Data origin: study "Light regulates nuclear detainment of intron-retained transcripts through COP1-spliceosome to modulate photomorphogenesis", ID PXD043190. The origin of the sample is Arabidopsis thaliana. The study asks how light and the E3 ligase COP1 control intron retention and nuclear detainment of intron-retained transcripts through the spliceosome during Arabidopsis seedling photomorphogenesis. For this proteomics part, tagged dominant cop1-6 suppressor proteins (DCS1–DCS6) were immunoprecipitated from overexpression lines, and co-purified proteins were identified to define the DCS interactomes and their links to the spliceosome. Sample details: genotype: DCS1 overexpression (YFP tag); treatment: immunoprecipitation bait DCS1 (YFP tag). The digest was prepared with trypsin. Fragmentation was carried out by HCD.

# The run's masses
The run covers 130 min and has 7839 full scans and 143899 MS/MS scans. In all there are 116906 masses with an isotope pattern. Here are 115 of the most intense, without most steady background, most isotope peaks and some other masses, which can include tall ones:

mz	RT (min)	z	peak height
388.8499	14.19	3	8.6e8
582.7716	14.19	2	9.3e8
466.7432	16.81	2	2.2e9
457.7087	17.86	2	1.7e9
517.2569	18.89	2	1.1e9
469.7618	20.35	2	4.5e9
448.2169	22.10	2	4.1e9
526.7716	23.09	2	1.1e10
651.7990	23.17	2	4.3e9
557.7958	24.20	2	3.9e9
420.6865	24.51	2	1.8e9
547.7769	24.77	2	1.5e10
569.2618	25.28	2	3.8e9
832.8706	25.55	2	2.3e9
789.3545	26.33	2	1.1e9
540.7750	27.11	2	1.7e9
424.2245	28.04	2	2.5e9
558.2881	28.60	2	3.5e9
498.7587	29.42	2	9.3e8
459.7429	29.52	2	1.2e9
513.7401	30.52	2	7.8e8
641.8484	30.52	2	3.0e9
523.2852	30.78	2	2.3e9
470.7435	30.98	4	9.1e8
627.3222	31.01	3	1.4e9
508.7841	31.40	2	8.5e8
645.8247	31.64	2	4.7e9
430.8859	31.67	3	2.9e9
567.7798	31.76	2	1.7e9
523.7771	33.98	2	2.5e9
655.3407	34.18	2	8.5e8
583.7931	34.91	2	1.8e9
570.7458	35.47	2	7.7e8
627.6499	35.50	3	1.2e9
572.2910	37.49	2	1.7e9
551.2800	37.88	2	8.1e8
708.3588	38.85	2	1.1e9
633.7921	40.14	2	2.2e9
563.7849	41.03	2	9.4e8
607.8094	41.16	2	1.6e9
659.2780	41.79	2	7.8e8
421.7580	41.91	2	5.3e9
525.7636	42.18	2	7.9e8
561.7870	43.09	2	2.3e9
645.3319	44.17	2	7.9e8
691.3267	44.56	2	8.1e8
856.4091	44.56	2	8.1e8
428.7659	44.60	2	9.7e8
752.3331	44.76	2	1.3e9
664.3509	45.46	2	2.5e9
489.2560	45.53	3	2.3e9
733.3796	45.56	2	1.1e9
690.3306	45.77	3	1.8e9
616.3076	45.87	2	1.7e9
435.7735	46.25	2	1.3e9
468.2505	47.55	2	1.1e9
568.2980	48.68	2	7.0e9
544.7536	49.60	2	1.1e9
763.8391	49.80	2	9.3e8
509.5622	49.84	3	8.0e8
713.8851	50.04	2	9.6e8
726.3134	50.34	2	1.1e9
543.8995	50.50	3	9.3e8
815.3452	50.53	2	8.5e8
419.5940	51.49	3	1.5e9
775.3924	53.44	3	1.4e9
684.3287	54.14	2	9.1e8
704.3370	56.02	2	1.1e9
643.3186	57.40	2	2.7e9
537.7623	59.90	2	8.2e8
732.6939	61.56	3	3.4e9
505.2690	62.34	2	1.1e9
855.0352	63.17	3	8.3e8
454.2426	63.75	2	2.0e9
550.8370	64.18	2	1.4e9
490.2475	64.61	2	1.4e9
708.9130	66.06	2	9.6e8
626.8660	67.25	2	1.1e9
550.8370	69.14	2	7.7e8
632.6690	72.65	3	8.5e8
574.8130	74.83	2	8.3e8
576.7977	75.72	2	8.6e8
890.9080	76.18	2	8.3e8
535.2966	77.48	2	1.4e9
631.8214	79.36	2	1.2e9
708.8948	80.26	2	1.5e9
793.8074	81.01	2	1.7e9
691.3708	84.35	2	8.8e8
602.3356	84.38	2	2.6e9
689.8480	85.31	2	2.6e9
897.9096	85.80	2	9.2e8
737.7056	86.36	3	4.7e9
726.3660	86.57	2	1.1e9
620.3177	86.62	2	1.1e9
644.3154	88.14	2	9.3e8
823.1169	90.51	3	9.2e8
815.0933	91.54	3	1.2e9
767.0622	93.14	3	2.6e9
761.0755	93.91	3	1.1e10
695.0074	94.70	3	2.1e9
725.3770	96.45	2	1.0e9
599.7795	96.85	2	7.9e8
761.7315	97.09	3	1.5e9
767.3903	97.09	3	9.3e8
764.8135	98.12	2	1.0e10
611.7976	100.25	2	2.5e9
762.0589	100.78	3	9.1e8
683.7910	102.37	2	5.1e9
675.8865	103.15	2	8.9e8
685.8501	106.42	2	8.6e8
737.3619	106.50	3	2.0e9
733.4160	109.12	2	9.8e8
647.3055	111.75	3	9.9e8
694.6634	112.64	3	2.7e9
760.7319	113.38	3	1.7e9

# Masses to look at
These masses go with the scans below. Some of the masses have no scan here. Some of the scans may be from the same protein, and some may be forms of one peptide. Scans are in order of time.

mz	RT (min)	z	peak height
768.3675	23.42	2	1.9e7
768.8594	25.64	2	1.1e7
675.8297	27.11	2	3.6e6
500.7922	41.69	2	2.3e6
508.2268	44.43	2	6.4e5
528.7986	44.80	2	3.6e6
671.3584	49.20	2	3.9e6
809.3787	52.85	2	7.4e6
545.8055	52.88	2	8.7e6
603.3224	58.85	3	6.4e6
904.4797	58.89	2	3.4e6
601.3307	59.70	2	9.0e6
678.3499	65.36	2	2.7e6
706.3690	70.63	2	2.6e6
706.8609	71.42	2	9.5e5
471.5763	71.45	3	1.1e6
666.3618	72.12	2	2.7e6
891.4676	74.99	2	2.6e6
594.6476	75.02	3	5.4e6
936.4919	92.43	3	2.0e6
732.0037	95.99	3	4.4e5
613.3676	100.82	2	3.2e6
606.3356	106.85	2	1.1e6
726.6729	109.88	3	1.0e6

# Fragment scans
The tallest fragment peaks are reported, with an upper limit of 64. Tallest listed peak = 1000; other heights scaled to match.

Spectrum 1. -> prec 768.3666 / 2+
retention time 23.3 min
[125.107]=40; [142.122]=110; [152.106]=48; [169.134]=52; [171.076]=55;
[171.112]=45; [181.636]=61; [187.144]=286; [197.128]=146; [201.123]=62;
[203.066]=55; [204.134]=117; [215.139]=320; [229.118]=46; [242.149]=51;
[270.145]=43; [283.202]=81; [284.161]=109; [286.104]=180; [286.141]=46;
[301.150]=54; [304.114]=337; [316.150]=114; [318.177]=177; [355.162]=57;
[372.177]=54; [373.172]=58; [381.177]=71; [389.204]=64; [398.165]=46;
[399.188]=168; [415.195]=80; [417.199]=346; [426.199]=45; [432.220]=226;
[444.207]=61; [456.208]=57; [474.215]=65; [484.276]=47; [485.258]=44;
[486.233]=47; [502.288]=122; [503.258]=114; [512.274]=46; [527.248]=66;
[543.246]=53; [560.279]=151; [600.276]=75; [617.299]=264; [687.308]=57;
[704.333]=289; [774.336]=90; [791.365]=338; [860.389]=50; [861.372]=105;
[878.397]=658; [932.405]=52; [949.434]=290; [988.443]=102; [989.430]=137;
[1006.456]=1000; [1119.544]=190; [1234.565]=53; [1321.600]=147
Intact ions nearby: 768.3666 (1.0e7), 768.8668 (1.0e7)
Sequence: LTSDLGASSSGGANNGK (confident, 99%)
Source protein: Pyrophosphate-energized vacuolar membrane proton pump 1 (AVP1, P31414)
Annotated peaks:
ion	m/z
int LG	171.112
a2	187.144
b2-18	197.128
int DL-28	201.123
int SD	203.066
y2	204.134
b2	215.139
int DL	229.118
int LGA	242.149
b3-18	284.161
int TSD-18	286.104
int DLG	286.141
y3-17	301.150
int TSD	304.114
int SDL	316.150
y3	318.177
int SDLG	373.172
a4	389.204
b4-18	399.188
y4-17	415.195
b4	417.199
y4	432.220
y5-17	486.233
y5	503.258
b5-18	512.274
y6	560.279
y7-17	600.276
y7	617.299
y8-17	687.308
y8	704.333
y9-17	774.336
y9	791.365
y10-18	860.389
y10-17	861.372
y10	878.397
y11-17	932.405
y11	949.434
y12-18	988.443
y12-17	989.430
y12	1006.456
y13	1119.544
y14	1234.565
y15	1321.600

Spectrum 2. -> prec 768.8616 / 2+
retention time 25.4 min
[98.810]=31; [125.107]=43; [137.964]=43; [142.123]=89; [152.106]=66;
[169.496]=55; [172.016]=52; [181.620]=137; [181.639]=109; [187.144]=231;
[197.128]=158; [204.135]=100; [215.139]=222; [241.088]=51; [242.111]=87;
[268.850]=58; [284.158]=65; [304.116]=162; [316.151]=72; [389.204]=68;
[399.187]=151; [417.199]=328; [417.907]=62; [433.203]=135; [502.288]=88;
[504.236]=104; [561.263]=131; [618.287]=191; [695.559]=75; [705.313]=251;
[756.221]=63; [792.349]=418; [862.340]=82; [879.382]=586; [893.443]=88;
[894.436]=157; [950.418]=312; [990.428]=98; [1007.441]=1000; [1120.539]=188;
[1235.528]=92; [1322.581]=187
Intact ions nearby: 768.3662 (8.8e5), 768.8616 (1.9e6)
Compared with scan 1, the neutral mass is about 0.99 Da heavier. Shared peaks include that scan's b2, b4 and y2. Moved by the same mass: scan 1's y4 to 433.203, y5 to 504.236, y6 to 561.263, y7 to 618.287, y8 to 705.313.
Sequence: LTSDLGASSSGGANN(deam)GK (fairly confident, 90%) or LTSDLGASSSGGAN(deam)NGK (doubtful, 10%)
The doubt is over which residue is modified.
Source protein: Pyrophosphate-energized vacuolar membrane proton pump 1 (AVP1, P31414)
Annotated peaks (best match):
ion	m/z
a2	187.144
b2-18	197.128
y2	204.135
b2	215.139
b3-18	284.158
int TSD	304.116
int SDL	316.151
a4	389.204
b4-18	399.187
b4	417.199
y4	433.203
y5	504.236
y6	561.263
y7	618.287
y8	705.313
y9	792.349
y10-17	862.340
y10	879.382
y11	950.418
y12-17	990.428
y12	1007.441
y13	1120.539
y15	1322.581

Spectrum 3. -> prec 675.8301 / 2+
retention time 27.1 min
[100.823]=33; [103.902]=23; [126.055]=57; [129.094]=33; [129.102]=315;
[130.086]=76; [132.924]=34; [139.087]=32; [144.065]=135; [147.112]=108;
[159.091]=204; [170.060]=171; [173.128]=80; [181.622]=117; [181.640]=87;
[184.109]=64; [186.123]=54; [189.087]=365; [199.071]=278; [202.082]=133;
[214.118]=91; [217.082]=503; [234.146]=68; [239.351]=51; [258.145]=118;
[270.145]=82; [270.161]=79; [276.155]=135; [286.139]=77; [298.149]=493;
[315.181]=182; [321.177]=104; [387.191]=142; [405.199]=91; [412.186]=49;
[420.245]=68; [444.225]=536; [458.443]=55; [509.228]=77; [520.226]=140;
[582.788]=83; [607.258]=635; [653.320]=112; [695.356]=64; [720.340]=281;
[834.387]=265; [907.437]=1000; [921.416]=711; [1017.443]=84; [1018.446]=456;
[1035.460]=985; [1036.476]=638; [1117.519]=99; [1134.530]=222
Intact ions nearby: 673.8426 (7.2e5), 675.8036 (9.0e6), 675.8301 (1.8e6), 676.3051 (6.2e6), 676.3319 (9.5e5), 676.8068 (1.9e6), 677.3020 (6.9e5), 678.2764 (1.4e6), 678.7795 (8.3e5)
Sequence: WKEPDSSTVSSK (confident, 99%)
Source protein: Light-harvesting complex-like protein 3 isotype 2, chloroplastic (LIL3.2, Q6NKS4)
Annotated peaks:
ion	m/z
y1-18	129.102
y1-17	130.086
y1	147.112
Imm-W	159.091
y2	234.146
b2	315.181
y3	321.177
y4	420.245
b3	444.225
y11^2	582.788
y7	695.356
y9	907.437
y10	1036.476
b10	1117.519

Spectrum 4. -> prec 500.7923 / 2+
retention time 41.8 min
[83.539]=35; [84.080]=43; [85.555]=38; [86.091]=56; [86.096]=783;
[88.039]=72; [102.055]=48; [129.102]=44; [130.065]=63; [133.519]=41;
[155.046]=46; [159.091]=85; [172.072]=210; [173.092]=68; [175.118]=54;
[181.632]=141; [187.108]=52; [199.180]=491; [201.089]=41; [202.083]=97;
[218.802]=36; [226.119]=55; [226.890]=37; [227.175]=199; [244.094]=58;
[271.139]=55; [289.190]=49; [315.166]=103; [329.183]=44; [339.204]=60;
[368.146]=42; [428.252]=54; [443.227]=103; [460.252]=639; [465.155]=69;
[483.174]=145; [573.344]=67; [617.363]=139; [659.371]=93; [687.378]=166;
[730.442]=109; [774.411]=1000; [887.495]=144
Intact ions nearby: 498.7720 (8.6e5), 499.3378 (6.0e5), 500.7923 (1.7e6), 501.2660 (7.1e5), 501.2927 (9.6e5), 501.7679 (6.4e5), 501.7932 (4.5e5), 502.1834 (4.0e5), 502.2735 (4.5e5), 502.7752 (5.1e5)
Sequence: ILSNIPTSR (confident, 99%)
Source protein: Ribose-phosphate pyrophosphokinase 3, chloroplastic (PRS3, Q93Z66)
Annotated peaks:
ion	m/z
Imm-L/I	86.096
y1	175.118
a2	199.180
int SN	202.083
b2	227.175
int LSN	315.166
b4	428.252
y4-17	443.227
y4	460.252
y6	687.378
y7	774.411
y8	887.495

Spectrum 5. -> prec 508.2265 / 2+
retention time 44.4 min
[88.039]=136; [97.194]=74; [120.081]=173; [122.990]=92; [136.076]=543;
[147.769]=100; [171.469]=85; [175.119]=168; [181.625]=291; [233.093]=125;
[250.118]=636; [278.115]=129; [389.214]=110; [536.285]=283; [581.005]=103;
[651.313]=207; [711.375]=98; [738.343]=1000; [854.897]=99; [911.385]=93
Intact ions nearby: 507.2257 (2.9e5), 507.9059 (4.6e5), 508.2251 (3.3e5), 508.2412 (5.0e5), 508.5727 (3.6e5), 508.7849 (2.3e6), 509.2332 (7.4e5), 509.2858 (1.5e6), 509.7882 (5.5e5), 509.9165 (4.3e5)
Sequence: NYSDFVDR (confident, 99%)
Source protein: Myosin-15 (XI-I, Q0WPU1)
Annotated peaks:
ion	m/z
Imm-D	88.039
Imm-F	120.081
Imm-Y	136.076
y1	175.119
a2	250.118
b2	278.115
y3	389.214
y4	536.285
y5	651.313
y6	738.343

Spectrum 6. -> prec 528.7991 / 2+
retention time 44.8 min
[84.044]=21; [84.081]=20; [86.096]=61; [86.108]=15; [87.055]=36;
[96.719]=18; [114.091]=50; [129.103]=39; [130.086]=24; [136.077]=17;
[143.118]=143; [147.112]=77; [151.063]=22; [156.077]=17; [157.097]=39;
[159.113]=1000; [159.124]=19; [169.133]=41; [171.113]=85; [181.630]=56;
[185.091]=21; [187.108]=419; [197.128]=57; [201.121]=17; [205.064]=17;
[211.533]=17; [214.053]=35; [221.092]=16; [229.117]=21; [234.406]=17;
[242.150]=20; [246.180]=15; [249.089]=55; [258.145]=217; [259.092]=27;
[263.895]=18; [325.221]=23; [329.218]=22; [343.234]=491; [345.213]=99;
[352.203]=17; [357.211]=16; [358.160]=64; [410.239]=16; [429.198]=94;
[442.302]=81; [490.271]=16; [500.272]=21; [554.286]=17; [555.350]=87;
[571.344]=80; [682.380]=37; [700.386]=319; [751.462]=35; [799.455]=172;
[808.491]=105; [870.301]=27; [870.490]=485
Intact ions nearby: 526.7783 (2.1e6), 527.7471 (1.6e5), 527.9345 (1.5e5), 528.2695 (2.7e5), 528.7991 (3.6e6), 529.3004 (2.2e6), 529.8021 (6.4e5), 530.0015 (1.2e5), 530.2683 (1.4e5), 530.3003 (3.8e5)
Sequence: SVAVEEVPVK (confident, 99%)
Source protein: Light-harvesting complex-like protein 3 isotype 2, chloroplastic (LIL3.2, Q6NKS4)
Annotated peaks:
ion	m/z
Imm-E-18	84.044
Imm-K-17	84.081
y1-18	129.103
y1-17	130.086
int VA-28	143.118
y1	147.112
a2	159.113
int VP-28	169.133
int VA	171.113
b2	187.108
int VP	197.128
int VE-28	201.121
int VE	229.117
y2	246.180
b3	258.145
int EE	259.092
y3-18	325.221
a4	329.218
y3	343.234
b4	357.211
int VEE	358.160
int AVEE	429.198
y4	442.302
y5	571.344
y6-18	682.380
y6	700.386
y7	799.455
y8	870.490

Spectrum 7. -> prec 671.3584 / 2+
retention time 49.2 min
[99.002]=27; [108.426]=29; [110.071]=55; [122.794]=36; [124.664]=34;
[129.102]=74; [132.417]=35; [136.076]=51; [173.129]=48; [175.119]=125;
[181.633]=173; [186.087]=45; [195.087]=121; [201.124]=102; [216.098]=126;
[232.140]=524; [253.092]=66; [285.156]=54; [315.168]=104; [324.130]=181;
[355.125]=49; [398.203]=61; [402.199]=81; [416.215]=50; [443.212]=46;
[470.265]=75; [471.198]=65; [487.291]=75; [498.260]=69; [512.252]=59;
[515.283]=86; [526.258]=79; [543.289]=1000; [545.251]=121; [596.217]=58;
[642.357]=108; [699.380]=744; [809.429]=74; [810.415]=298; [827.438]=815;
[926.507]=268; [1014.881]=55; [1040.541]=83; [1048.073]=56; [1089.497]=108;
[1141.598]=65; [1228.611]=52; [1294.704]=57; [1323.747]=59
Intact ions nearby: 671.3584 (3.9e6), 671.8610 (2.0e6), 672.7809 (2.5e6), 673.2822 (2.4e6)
Sequence: LSTNVQGVPVDGR (confident, 99%)
Source protein: 4-diphosphocytidyl-2-C-methyl-D-erythritol kinase, chloroplastic (ISPE, O81014)
Annotated peaks:
ion	m/z
a2	173.129
y1	175.119
int QG	186.087
b2	201.124
int TN	216.098
y2	232.140
int VQG	285.156
int TNV	315.168
b4-18	398.203
int STNV	402.199
b4	416.215
a5	487.291
b5-17	498.260
b5	515.283
y5-17	526.258
y5	543.289
y6	642.357
y7	699.380
y8-18	809.429
y8-17	810.415
y8	827.438
y9	926.507
y10	1040.541
y11	1141.598

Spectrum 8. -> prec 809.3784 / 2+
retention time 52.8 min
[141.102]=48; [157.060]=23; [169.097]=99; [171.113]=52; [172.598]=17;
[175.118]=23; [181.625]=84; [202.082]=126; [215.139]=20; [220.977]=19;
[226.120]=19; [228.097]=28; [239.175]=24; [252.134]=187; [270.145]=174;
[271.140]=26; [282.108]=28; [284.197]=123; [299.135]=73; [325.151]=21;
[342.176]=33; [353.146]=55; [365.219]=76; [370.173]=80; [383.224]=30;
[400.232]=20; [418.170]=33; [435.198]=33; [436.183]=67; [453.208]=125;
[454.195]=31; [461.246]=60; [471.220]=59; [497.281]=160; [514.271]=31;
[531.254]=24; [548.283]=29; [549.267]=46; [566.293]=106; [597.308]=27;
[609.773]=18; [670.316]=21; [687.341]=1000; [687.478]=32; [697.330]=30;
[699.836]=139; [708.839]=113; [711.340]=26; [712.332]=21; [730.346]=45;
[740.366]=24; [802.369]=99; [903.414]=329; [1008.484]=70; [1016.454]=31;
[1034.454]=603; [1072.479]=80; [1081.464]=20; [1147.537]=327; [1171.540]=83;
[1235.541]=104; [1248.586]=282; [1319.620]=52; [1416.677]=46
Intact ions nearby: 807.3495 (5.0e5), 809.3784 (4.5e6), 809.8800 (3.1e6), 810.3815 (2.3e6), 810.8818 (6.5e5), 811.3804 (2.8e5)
Sequence: SNPATIMTDPETANR (confident, 99%)
Source protein: Carbamoyl phosphate synthase arginine-specific large chain, chloroplastic (CARB, Q42601)
Annotated peaks:
ion	m/z
int PA-28	141.102
int PA	169.097
y1	175.118
b2	202.082
int TI	215.139
int PAT-18	252.134
int PAT	270.145
a3	271.140
b3-17	282.108
b3	299.135
a4	342.176
b4-17	353.146
b4	370.173
b5-18	453.208
b5-17	454.195
y4	461.246
b5	471.220
int PATIM	514.271
b6-18	566.293
y6-17	670.316
y6	687.341
b7-18	697.330
y13-18^2	699.836
y13^2	708.839
y7	802.369
y8	903.414
y9	1034.454
y10	1147.537
y11	1248.586
y12	1319.620
y13	1416.677

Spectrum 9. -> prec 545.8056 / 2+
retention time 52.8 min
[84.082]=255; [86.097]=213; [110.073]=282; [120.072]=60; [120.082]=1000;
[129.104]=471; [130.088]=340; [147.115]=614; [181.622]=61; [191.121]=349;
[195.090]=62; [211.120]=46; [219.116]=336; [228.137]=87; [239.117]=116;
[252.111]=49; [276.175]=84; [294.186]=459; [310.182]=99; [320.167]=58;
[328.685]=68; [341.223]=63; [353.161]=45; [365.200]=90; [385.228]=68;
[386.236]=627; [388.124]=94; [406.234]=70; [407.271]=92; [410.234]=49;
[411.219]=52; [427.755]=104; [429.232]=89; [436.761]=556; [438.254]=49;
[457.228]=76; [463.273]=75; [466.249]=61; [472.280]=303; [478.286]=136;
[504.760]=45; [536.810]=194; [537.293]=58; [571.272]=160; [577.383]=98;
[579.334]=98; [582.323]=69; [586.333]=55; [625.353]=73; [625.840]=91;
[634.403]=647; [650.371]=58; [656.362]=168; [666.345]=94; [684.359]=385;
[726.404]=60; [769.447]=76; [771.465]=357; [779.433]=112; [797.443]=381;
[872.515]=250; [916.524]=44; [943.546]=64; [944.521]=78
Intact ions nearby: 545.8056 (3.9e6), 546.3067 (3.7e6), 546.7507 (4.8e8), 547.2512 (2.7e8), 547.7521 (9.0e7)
Sequence: FATHGGILFK (confident, 99%)
Source protein: Pyrophosphate-energized vacuolar membrane proton pump 1 (AVP1, P31414)
Annotated peaks:
ion	m/z
Imm-K-17	84.082
Imm-L/I	86.097
Imm-H	110.073
Imm-F	120.082
y1-18	129.104
y1-17	130.088
y1	147.115
a2	191.121
int HG	195.090
int TH-28	211.120
b2	219.116
int GGI	228.137
int TH	239.117
int HGG	252.111
y2-18	276.175
y2	294.186
b3	320.167
int GGIL	341.223
int THGG	353.161
int HGGI	365.200
y7^2	386.236
y3	407.271
y8-18^2	427.755
a4	429.232
y8^2	436.761
b4	457.228
y9-18^2	463.273
y9^2	472.280
precursor-18^2	536.810
b6	571.272
y5	577.383
y6	634.403
a7	656.362
b7-18	666.345
b7	684.359
a8	769.447
y7	771.465
b8-18	779.433
b8	797.443
y8	872.515
a9	916.524
y9	943.546
b9	944.521

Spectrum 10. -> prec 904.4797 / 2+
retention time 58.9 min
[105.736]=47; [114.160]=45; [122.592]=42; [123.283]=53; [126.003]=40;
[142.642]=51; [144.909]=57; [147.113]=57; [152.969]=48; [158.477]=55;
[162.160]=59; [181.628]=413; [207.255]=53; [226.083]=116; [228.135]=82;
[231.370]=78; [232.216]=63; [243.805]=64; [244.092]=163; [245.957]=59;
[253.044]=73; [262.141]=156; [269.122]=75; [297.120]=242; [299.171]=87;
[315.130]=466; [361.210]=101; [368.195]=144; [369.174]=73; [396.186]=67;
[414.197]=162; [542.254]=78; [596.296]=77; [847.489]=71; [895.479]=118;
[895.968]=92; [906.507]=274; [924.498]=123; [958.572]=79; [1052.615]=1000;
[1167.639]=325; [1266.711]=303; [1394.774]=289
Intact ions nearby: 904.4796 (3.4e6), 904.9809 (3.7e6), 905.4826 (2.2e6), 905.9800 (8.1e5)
Sequence: ENAVQVDPERPVLVDK (confident, 99%)
Source protein: Carbamoyl phosphate synthase arginine-specific large chain, chloroplastic (CARB, Q42601)
Annotated peaks:
ion	m/z
y1	147.113
b2-18	226.083
int VQ	228.135
b2	244.092
y2	262.141
b3-18	297.120
int AVQ	299.171
b3	315.130
y3	361.210
b4-18	396.186
b4	414.197
b5	542.254
precursor-18^2	895.479
precursor-17^2	895.968
y9	1052.615
y10	1167.639
y11	1266.711
y12	1394.774

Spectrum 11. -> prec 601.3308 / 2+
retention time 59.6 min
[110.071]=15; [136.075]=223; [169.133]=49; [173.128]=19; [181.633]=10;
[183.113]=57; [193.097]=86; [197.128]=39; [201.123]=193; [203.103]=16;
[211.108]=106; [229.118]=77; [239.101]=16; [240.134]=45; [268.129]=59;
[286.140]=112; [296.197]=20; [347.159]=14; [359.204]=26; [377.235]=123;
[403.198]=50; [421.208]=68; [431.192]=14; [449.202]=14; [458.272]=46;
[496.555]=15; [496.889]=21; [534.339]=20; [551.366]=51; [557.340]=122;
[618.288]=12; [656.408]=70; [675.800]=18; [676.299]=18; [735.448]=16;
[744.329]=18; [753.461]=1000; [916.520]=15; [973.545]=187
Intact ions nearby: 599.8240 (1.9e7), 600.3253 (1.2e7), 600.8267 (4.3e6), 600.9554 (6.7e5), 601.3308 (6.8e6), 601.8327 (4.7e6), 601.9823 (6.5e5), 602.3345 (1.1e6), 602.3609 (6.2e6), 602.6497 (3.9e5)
Sequence: EVGYPVVVRPS (confident, 99%)
Source protein: Carbamoyl phosphate synthase arginine-specific large chain, chloroplastic (CARB, Q42601)
Annotated peaks:
ion	m/z
Imm-Y	136.075
int PV-28	169.133
int PV	197.128
a2	201.123
y2	203.103
b2-18	211.108
b2	229.118
b3-18	268.129
b3	286.140
int PVV	296.197
y3	359.204
y7^2	377.235
a4	421.208
b4-18	431.192
b4	449.202
y4	458.272
int PVVVR	551.366
y5	557.340
y6	656.408
y7-18	735.448
y7	753.461
y8	916.520
y9	973.545

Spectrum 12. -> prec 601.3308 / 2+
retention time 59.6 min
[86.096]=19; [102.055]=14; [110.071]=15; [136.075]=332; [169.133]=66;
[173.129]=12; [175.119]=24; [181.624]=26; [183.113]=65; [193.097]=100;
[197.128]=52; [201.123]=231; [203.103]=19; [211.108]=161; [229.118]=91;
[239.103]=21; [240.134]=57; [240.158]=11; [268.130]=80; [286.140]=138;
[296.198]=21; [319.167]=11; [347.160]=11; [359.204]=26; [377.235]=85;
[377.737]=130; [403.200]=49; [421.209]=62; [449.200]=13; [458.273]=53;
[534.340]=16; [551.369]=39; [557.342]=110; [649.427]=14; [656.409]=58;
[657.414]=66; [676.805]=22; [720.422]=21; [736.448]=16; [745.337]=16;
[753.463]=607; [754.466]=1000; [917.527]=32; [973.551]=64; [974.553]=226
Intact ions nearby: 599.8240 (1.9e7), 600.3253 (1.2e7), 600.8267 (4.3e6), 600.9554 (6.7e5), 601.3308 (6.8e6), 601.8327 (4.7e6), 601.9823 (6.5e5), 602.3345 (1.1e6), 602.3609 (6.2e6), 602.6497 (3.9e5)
The same precursor as scan 11 and at about the same time. The peaks in common include that scan's y2, y3, y4, y5, y6, y7, y7^2 and y9.
Sequence: EVGYPVVVRPS (confident, 99%)
Source protein: Carbamoyl phosphate synthase arginine-specific large chain, chloroplastic (CARB, Q42601)
Annotated peaks:
ion	m/z
a1	102.055
Imm-Y	136.075
int PV-28	169.133
int PV	197.128
a2	201.123
y2	203.103
b2-18	211.108
b2	229.118
b3-18	268.130
b3	286.140
int PVV	296.198
y3	359.204
y7^2	377.235
a4	421.209
b4	449.200
y4	458.273
int PVVVR	551.369
y5	557.342
y6	656.409
y7	753.463
y9	973.551

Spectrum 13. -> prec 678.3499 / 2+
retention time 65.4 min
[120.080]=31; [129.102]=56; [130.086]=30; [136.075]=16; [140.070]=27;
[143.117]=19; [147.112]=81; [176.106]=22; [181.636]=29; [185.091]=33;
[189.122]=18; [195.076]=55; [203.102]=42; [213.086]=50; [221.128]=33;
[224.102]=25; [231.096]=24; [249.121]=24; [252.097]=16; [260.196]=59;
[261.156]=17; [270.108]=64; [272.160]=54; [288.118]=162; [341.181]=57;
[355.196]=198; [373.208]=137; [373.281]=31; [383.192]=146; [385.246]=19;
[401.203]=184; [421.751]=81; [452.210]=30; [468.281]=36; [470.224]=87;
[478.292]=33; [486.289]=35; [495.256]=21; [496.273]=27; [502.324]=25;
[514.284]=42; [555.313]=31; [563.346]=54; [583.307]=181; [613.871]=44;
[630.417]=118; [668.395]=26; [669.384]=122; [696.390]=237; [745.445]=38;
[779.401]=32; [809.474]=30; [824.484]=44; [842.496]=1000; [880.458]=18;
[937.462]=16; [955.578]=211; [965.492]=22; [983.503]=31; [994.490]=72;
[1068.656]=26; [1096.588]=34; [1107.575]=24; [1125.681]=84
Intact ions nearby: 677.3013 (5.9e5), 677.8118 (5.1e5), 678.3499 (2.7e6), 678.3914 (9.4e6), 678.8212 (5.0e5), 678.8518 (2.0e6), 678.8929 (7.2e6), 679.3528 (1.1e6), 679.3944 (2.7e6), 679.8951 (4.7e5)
Sequence: FTLGGTGGGIAYNK (fairly confident, 90%)
Source protein: Carbamoyl phosphate synthase arginine-specific large chain, chloroplastic (CARB, Q42601)
Annotated peaks:
ion	m/z
Imm-F	120.080
y1-18	129.102
y1-17	130.086
Imm-Y	136.075
y1	147.112
a2	221.128
b2	249.121
y2	261.156
y4	495.256
y8	779.401
y9	880.458
y10	937.462
y11	994.490
y12	1107.575

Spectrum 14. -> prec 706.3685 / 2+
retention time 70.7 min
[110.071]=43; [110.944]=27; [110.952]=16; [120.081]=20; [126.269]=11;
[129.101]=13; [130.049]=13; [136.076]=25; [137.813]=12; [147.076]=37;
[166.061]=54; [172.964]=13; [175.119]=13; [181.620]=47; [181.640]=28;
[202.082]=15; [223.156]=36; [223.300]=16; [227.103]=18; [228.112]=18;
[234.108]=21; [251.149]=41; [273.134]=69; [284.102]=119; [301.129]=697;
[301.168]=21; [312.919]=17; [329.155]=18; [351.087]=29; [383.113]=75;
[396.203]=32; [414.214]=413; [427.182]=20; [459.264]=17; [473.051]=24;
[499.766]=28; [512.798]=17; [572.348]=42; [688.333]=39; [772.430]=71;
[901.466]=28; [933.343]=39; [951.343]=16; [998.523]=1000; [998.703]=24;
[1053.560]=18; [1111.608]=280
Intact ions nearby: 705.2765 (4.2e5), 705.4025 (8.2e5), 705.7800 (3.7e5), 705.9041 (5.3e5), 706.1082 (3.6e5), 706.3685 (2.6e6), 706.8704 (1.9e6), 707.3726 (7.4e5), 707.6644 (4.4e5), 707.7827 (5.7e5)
Sequence: YHLPEAELLNGR (confident, 99%)
Source protein: Light-harvesting complex-like protein 3 isotype 2, chloroplastic (LIL3.2, Q6NKS4) (or a close relative)
Annotated peaks:
ion	m/z
Imm-H	110.071
Imm-Y	136.076
y1	175.119
int HL-28	223.156
int PE	227.103
int HL	251.149
a2	273.134
b2	301.129
y3-17	329.155
b3-18	396.203
b3	414.214
int PEAE	427.182
y4	459.264
y9^2	499.766
y5	572.348
y7	772.430
y8	901.466
y9	998.523
y10	1111.608

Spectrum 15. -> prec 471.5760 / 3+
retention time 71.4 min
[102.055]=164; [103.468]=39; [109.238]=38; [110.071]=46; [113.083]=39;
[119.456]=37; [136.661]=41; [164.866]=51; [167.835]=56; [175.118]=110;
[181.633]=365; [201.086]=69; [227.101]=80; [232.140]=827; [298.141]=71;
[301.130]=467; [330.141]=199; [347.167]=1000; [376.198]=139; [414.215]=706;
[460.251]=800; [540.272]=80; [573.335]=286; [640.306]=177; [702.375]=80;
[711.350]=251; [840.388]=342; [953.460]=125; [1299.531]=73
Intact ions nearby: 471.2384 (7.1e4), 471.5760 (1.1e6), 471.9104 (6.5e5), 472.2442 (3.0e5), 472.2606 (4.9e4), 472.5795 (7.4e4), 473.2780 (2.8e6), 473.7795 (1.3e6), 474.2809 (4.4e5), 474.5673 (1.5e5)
Against scan 14, this peptide measures about 0.98 Da heavier. The peaks in common include that scan's b2, b3 and y1. Shifted by that mass: that scan's y4 to 460.251, y5 to 573.335.
Sequence: YHLPEAELLN(deam)GR (confident, 99%)
Source protein: Light-harvesting complex-like protein 3 isotype 2, chloroplastic (LIL3.2, Q6NKS4) (or a close relative)
Annotated peaks:
ion	m/z
Imm-E	102.055
Imm-H	110.071
y1	175.118
int EA	201.086
int PE	227.101
y2	232.140
int PEA	298.141
b2	301.130
y3-17	330.141
y3	347.167
b3	414.215
y4	460.251
y5	573.335
b5	640.306
y6	702.375
b6	711.350
b7	840.388
b8	953.460

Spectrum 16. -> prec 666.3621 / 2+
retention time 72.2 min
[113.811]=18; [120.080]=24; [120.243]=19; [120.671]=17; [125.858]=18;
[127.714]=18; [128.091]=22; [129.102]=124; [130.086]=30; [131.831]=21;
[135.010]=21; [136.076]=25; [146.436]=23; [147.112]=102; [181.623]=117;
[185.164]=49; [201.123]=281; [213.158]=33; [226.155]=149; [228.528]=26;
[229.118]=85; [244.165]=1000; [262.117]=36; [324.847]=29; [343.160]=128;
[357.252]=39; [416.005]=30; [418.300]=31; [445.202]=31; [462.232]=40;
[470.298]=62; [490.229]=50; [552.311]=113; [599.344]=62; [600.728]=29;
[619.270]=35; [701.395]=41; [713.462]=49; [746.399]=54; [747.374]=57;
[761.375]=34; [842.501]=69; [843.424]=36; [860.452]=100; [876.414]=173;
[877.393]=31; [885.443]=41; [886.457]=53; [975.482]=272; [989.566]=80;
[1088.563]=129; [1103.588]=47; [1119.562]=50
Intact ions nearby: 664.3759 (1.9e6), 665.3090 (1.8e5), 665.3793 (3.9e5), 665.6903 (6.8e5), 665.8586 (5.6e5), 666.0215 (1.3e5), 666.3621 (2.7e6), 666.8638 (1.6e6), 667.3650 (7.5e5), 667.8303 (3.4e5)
Sequence: DLNFEKEVIPK (confident, 99%)
Source protein: Carbamoyl phosphate synthase arginine-specific large chain, chloroplastic (CARB, Q42601)
Annotated peaks:
ion	m/z
Imm-F	120.080
y1-18	129.102
y1-17	130.086
y1	147.112
int VI-28	185.164
a2	201.123
int VI	213.158
y2-18	226.155
b2	229.118
y2	244.165
int NF	262.117
b3	343.160
y3	357.252
a4	462.232
int KEVI	470.298
b4	490.229
y9^2	552.311
b5	619.270
y6	713.462
b6	747.374
y7	842.501
b7	876.414
b8	975.482
y8	989.566
b9	1088.563
y9	1103.588

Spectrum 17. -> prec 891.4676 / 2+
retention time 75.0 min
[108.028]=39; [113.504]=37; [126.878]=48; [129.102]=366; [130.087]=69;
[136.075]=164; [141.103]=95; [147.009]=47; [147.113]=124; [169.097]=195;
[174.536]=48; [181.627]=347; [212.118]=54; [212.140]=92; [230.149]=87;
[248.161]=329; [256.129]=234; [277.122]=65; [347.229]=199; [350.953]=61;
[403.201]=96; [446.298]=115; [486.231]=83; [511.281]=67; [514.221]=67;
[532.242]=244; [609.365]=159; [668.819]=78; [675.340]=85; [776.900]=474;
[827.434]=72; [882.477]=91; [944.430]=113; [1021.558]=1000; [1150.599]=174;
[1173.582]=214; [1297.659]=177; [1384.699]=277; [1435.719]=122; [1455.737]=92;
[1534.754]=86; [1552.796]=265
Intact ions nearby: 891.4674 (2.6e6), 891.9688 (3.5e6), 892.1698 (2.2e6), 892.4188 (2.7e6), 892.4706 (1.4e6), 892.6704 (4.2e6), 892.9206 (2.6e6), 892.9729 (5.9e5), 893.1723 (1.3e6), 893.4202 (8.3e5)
Sequence: KTPASFEPSIDYVVTK (confident, 99%)
Source protein: Carbamoyl phosphate synthase arginine-specific large chain, chloroplastic (CARB, Q42601)
Annotated peaks:
ion	m/z
y1-18	129.102
y1-17	130.087
Imm-Y	136.075
int PA-28	141.103
y1	147.113
int PA	169.097
b2-18	212.140
b2	230.149
y2	248.161
int PAS	256.129
y3	347.229
int PASF	403.201
y4	446.298
y9^2	511.281
int PASFE	532.242
y5	609.365
b12^2	668.819
int PSIDYV	675.340
y14^2	776.900
y15^2	827.434
precursor-18^2	882.477
y9	1021.558
y10	1150.599
b11	1173.582
y11	1297.659
y12	1384.699
b13	1435.719
y13	1455.737
y14	1552.796

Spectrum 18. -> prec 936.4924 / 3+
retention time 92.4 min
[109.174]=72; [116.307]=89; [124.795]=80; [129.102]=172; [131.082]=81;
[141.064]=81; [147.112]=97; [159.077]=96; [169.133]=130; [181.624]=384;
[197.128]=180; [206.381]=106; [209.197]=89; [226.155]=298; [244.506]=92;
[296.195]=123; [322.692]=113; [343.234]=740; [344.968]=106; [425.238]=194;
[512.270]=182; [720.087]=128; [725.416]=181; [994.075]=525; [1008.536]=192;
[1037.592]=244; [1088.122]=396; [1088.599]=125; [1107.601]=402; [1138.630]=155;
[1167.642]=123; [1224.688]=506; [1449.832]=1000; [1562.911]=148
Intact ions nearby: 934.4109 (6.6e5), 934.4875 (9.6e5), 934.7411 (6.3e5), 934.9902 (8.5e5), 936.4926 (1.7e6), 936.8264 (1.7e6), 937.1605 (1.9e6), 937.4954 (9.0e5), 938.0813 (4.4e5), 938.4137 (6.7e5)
Sequence: ASSDNGTTSPVVEIPKPASVAVEEVPVK (fairly confident, 90%)
Source protein: Light-harvesting complex-like protein 3 isotype 2, chloroplastic (LIL3.2, Q6NKS4)
Annotated peaks:
ion	m/z
y1-18	129.102
a2	131.082
b2-18	141.064
y1	147.112
b2	159.077
int PV-28	169.133
int PV	197.128
int PK	226.155
int PVV	296.195
y3	343.234
int PVVE	425.238
y14^2	725.416
y19^2	994.075
y20^2	1037.592
y21^2	1088.122
y22^2	1138.630
y12	1224.688
y14	1449.832
y15	1562.911

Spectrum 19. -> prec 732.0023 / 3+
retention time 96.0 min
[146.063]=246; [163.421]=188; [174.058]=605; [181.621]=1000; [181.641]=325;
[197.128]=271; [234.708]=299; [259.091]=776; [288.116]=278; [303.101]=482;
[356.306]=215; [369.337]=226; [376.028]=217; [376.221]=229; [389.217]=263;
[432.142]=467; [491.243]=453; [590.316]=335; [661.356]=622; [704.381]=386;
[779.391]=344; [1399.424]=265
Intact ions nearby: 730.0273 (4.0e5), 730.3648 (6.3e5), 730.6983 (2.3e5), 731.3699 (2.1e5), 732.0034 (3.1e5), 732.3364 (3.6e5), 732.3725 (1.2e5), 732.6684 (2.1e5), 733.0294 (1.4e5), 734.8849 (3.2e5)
Sequence: (ac)-MEEITEGVNNM(ox)NLAVDTQK (fairly confident, 90%)
Source protein: Alba DNA/RNA-binding protein (IRP5, Q9LP53)
Annotated peaks:
ion	m/z
a1	146.063
b1	174.058
int EE	259.091
b2	303.101
y3	376.221
b3	432.142
y4	491.243
y5	590.316
y6	661.356

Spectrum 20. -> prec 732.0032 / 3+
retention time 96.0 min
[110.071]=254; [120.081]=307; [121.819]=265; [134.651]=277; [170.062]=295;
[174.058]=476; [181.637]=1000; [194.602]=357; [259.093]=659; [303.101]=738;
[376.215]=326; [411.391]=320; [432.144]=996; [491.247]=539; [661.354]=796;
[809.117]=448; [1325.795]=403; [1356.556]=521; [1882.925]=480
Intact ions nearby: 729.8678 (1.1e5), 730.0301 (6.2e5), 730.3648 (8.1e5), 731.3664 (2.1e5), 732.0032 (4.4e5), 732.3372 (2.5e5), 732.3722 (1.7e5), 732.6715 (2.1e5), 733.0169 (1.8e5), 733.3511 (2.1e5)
Same precursor as scan 19 and at about the same time. Recurring here: that scan's b1, b2, b3, y3, y4 and y6.
Sequence: (ac)-MEEITEGVNNM(ox)NLAVDTQK (fairly confident, 90%)
Source protein: Alba DNA/RNA-binding protein (IRP5, Q9LP53)
Annotated peaks:
ion	m/z
b1	174.058
int EE	259.093
b2	303.101
y3	376.215
b3	432.144
y4	491.247
y6	661.354

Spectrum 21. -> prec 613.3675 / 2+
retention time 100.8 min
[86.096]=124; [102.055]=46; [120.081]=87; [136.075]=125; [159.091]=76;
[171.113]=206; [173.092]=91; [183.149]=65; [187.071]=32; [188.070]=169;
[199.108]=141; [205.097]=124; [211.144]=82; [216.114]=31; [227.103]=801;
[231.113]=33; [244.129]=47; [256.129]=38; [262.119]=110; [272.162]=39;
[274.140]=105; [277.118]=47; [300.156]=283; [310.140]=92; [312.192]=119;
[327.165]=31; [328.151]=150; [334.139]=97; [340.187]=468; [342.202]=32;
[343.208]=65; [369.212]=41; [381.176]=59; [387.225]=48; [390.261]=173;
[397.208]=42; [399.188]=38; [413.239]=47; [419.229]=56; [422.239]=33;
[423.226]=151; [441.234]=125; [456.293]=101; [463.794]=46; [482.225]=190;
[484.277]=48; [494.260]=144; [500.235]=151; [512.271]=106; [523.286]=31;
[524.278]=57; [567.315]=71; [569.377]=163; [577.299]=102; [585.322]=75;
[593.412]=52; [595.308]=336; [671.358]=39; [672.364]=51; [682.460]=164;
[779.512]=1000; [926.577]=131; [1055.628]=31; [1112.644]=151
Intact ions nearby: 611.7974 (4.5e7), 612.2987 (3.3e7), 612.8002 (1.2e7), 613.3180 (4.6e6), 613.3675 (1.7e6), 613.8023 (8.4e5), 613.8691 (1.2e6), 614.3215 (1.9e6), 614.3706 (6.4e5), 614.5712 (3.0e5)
Sequence: IGEFPLIIRPA (confident, 99%)
Source protein: Carbamoyl phosphate synthase arginine-specific large chain, chloroplastic (CARB, Q42601)
Annotated peaks:
ion	m/z
Imm-L/I	86.096
Imm-E	102.055
Imm-F	120.081
b2	171.113
a3	272.162
b3	300.156
int GEF	334.139
y3	343.208
y7^2	390.261
y4	456.293
y8^2	463.794
y5	569.377
int PLIIR	593.412
y6	682.460
y7	779.512
y8	926.577
y9	1055.628
y10	1112.644

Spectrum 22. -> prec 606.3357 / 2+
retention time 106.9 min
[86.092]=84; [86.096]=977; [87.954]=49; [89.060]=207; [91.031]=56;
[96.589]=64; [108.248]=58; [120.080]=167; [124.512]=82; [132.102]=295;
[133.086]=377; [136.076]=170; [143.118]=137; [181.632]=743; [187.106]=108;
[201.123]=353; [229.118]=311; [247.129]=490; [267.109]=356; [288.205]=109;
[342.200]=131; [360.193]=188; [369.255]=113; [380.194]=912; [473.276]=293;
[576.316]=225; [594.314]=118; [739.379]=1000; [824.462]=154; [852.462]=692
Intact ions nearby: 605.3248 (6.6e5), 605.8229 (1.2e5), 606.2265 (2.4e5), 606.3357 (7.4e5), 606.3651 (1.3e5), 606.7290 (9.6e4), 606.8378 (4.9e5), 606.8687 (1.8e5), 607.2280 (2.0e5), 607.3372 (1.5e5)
Sequence: EHLPVYIIDL (confident, 98%)
Source protein: Small ribosomal subunit protein uS19c (rps19, P56808)
Annotated peaks:
ion	m/z
Imm-L/I	86.096
y1	132.102
Imm-Y	136.076
y2-18	229.118
y2	247.129
b2	267.109
y3-18	342.200
int PVY	360.193
b3	380.194
int LPVY	473.276
b5	576.316
b6	739.379
a7	824.462
b7	852.462

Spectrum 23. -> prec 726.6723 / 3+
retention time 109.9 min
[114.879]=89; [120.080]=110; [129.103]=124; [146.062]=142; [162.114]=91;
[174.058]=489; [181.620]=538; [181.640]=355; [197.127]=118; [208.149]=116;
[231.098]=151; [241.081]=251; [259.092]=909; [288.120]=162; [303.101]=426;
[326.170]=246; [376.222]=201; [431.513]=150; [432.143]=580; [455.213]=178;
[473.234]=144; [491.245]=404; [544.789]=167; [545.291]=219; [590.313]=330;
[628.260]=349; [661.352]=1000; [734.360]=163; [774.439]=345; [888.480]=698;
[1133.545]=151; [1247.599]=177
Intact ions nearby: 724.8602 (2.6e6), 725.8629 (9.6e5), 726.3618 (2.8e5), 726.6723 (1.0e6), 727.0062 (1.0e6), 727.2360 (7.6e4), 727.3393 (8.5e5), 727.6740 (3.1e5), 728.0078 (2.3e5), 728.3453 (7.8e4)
Against scan 19, the neutral mass is about 15.99 Da lighter. The peaks in common include scan 19's b1, b2, b3, y3, y4, y5 and y6.
Sequence: (ac)-MEEITEGVNNMNLAVDTQK (confident, 99%)
Source protein: Alba DNA/RNA-binding protein (IRP5, Q9LP53)
Annotated peaks:
ion	m/z
y1-18	129.103
a1	146.062
b1	174.058
int TE	231.098
int EE-18	241.081
int EE	259.092
int TEG	288.120
b2	303.101
y3	376.222
b3	432.143
y4-18	473.234
y4	491.245
y5	590.313
b5-18	628.260
y6	661.352
y7	774.439
y8	888.480
y11	1247.599

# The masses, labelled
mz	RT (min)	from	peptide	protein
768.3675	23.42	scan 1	LTSDLGASSSGGANNGK	AVP1
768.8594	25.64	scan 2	LTSDLGASSSGGANN(deam)GK (site uncertain)	AVP1
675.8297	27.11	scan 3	WKEPDSSTVSSK	LIL3.2
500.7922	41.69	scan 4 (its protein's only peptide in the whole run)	ILSNIPTSR	PRS3 (rests on one peptide)
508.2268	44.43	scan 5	NYSDFVDR	XI-I
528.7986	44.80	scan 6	SVAVEEVPVK	LIL3.2
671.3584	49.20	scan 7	LSTNVQGVPVDGR	ISPE
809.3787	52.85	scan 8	SNPATIMTDPETANR	CARB
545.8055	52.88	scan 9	FATHGGILFK	AVP1
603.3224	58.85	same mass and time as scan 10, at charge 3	ENAVQVDPERPVLVDK	CARB
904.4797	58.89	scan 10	ENAVQVDPERPVLVDK	CARB
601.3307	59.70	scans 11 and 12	EVGYPVVVRPS	CARB
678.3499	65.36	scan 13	FTLGGTGGGIAYNK	CARB
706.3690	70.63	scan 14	YHLPEAELLNGR	LIL3.2 (or a close relative)
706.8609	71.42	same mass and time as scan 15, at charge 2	YHLPEAELLN(deam)GR	LIL3.2 (or a close relative)
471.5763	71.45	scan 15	YHLPEAELLN(deam)GR	LIL3.2 (or a close relative)
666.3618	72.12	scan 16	DLNFEKEVIPK	CARB
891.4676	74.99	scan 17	KTPASFEPSIDYVVTK	CARB
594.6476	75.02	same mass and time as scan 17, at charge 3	KTPASFEPSIDYVVTK	CARB
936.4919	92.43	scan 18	ASSDNGTTSPVVEIPKPASVAVEEVPVK	LIL3.2
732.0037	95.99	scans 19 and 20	(ac)-MEEITEGVNNM(ox)NLAVDTQK	IRP5
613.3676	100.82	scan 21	IGEFPLIIRPA	CARB
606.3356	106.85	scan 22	EHLPVYIIDL	rps19
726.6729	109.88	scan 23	(ac)-MEEITEGVNNMNLAVDTQK	IRP5

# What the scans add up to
- Scans 1, 2 and 9: 2 peptides of Pyrophosphate-energized vacuolar membrane proton pump 1 (AVP1, P31414). These scans cover residues 39-55 and 759-768 of its 770 residues.
- Scans 3, 6, 14, 15 and 18: 4 peptides of Light-harvesting complex-like protein 3 isotype 2, chloroplastic (LIL3.2, Q6NKS4). These scans cover residues 43-70, 165-176 and 246-257 of its 258 residues. 1 of the peptides could also come from a close relative.
- Scans 8, 10, 11, 12, 13, 16, 17 and 21: 7 peptides of Carbamoyl phosphate synthase arginine-specific large chain, chloroplastic (CARB, Q42601). These scans cover residues 140-154, 253-277, 434-449, 810-820, 842-857 and 981-991 of its 1187 residues.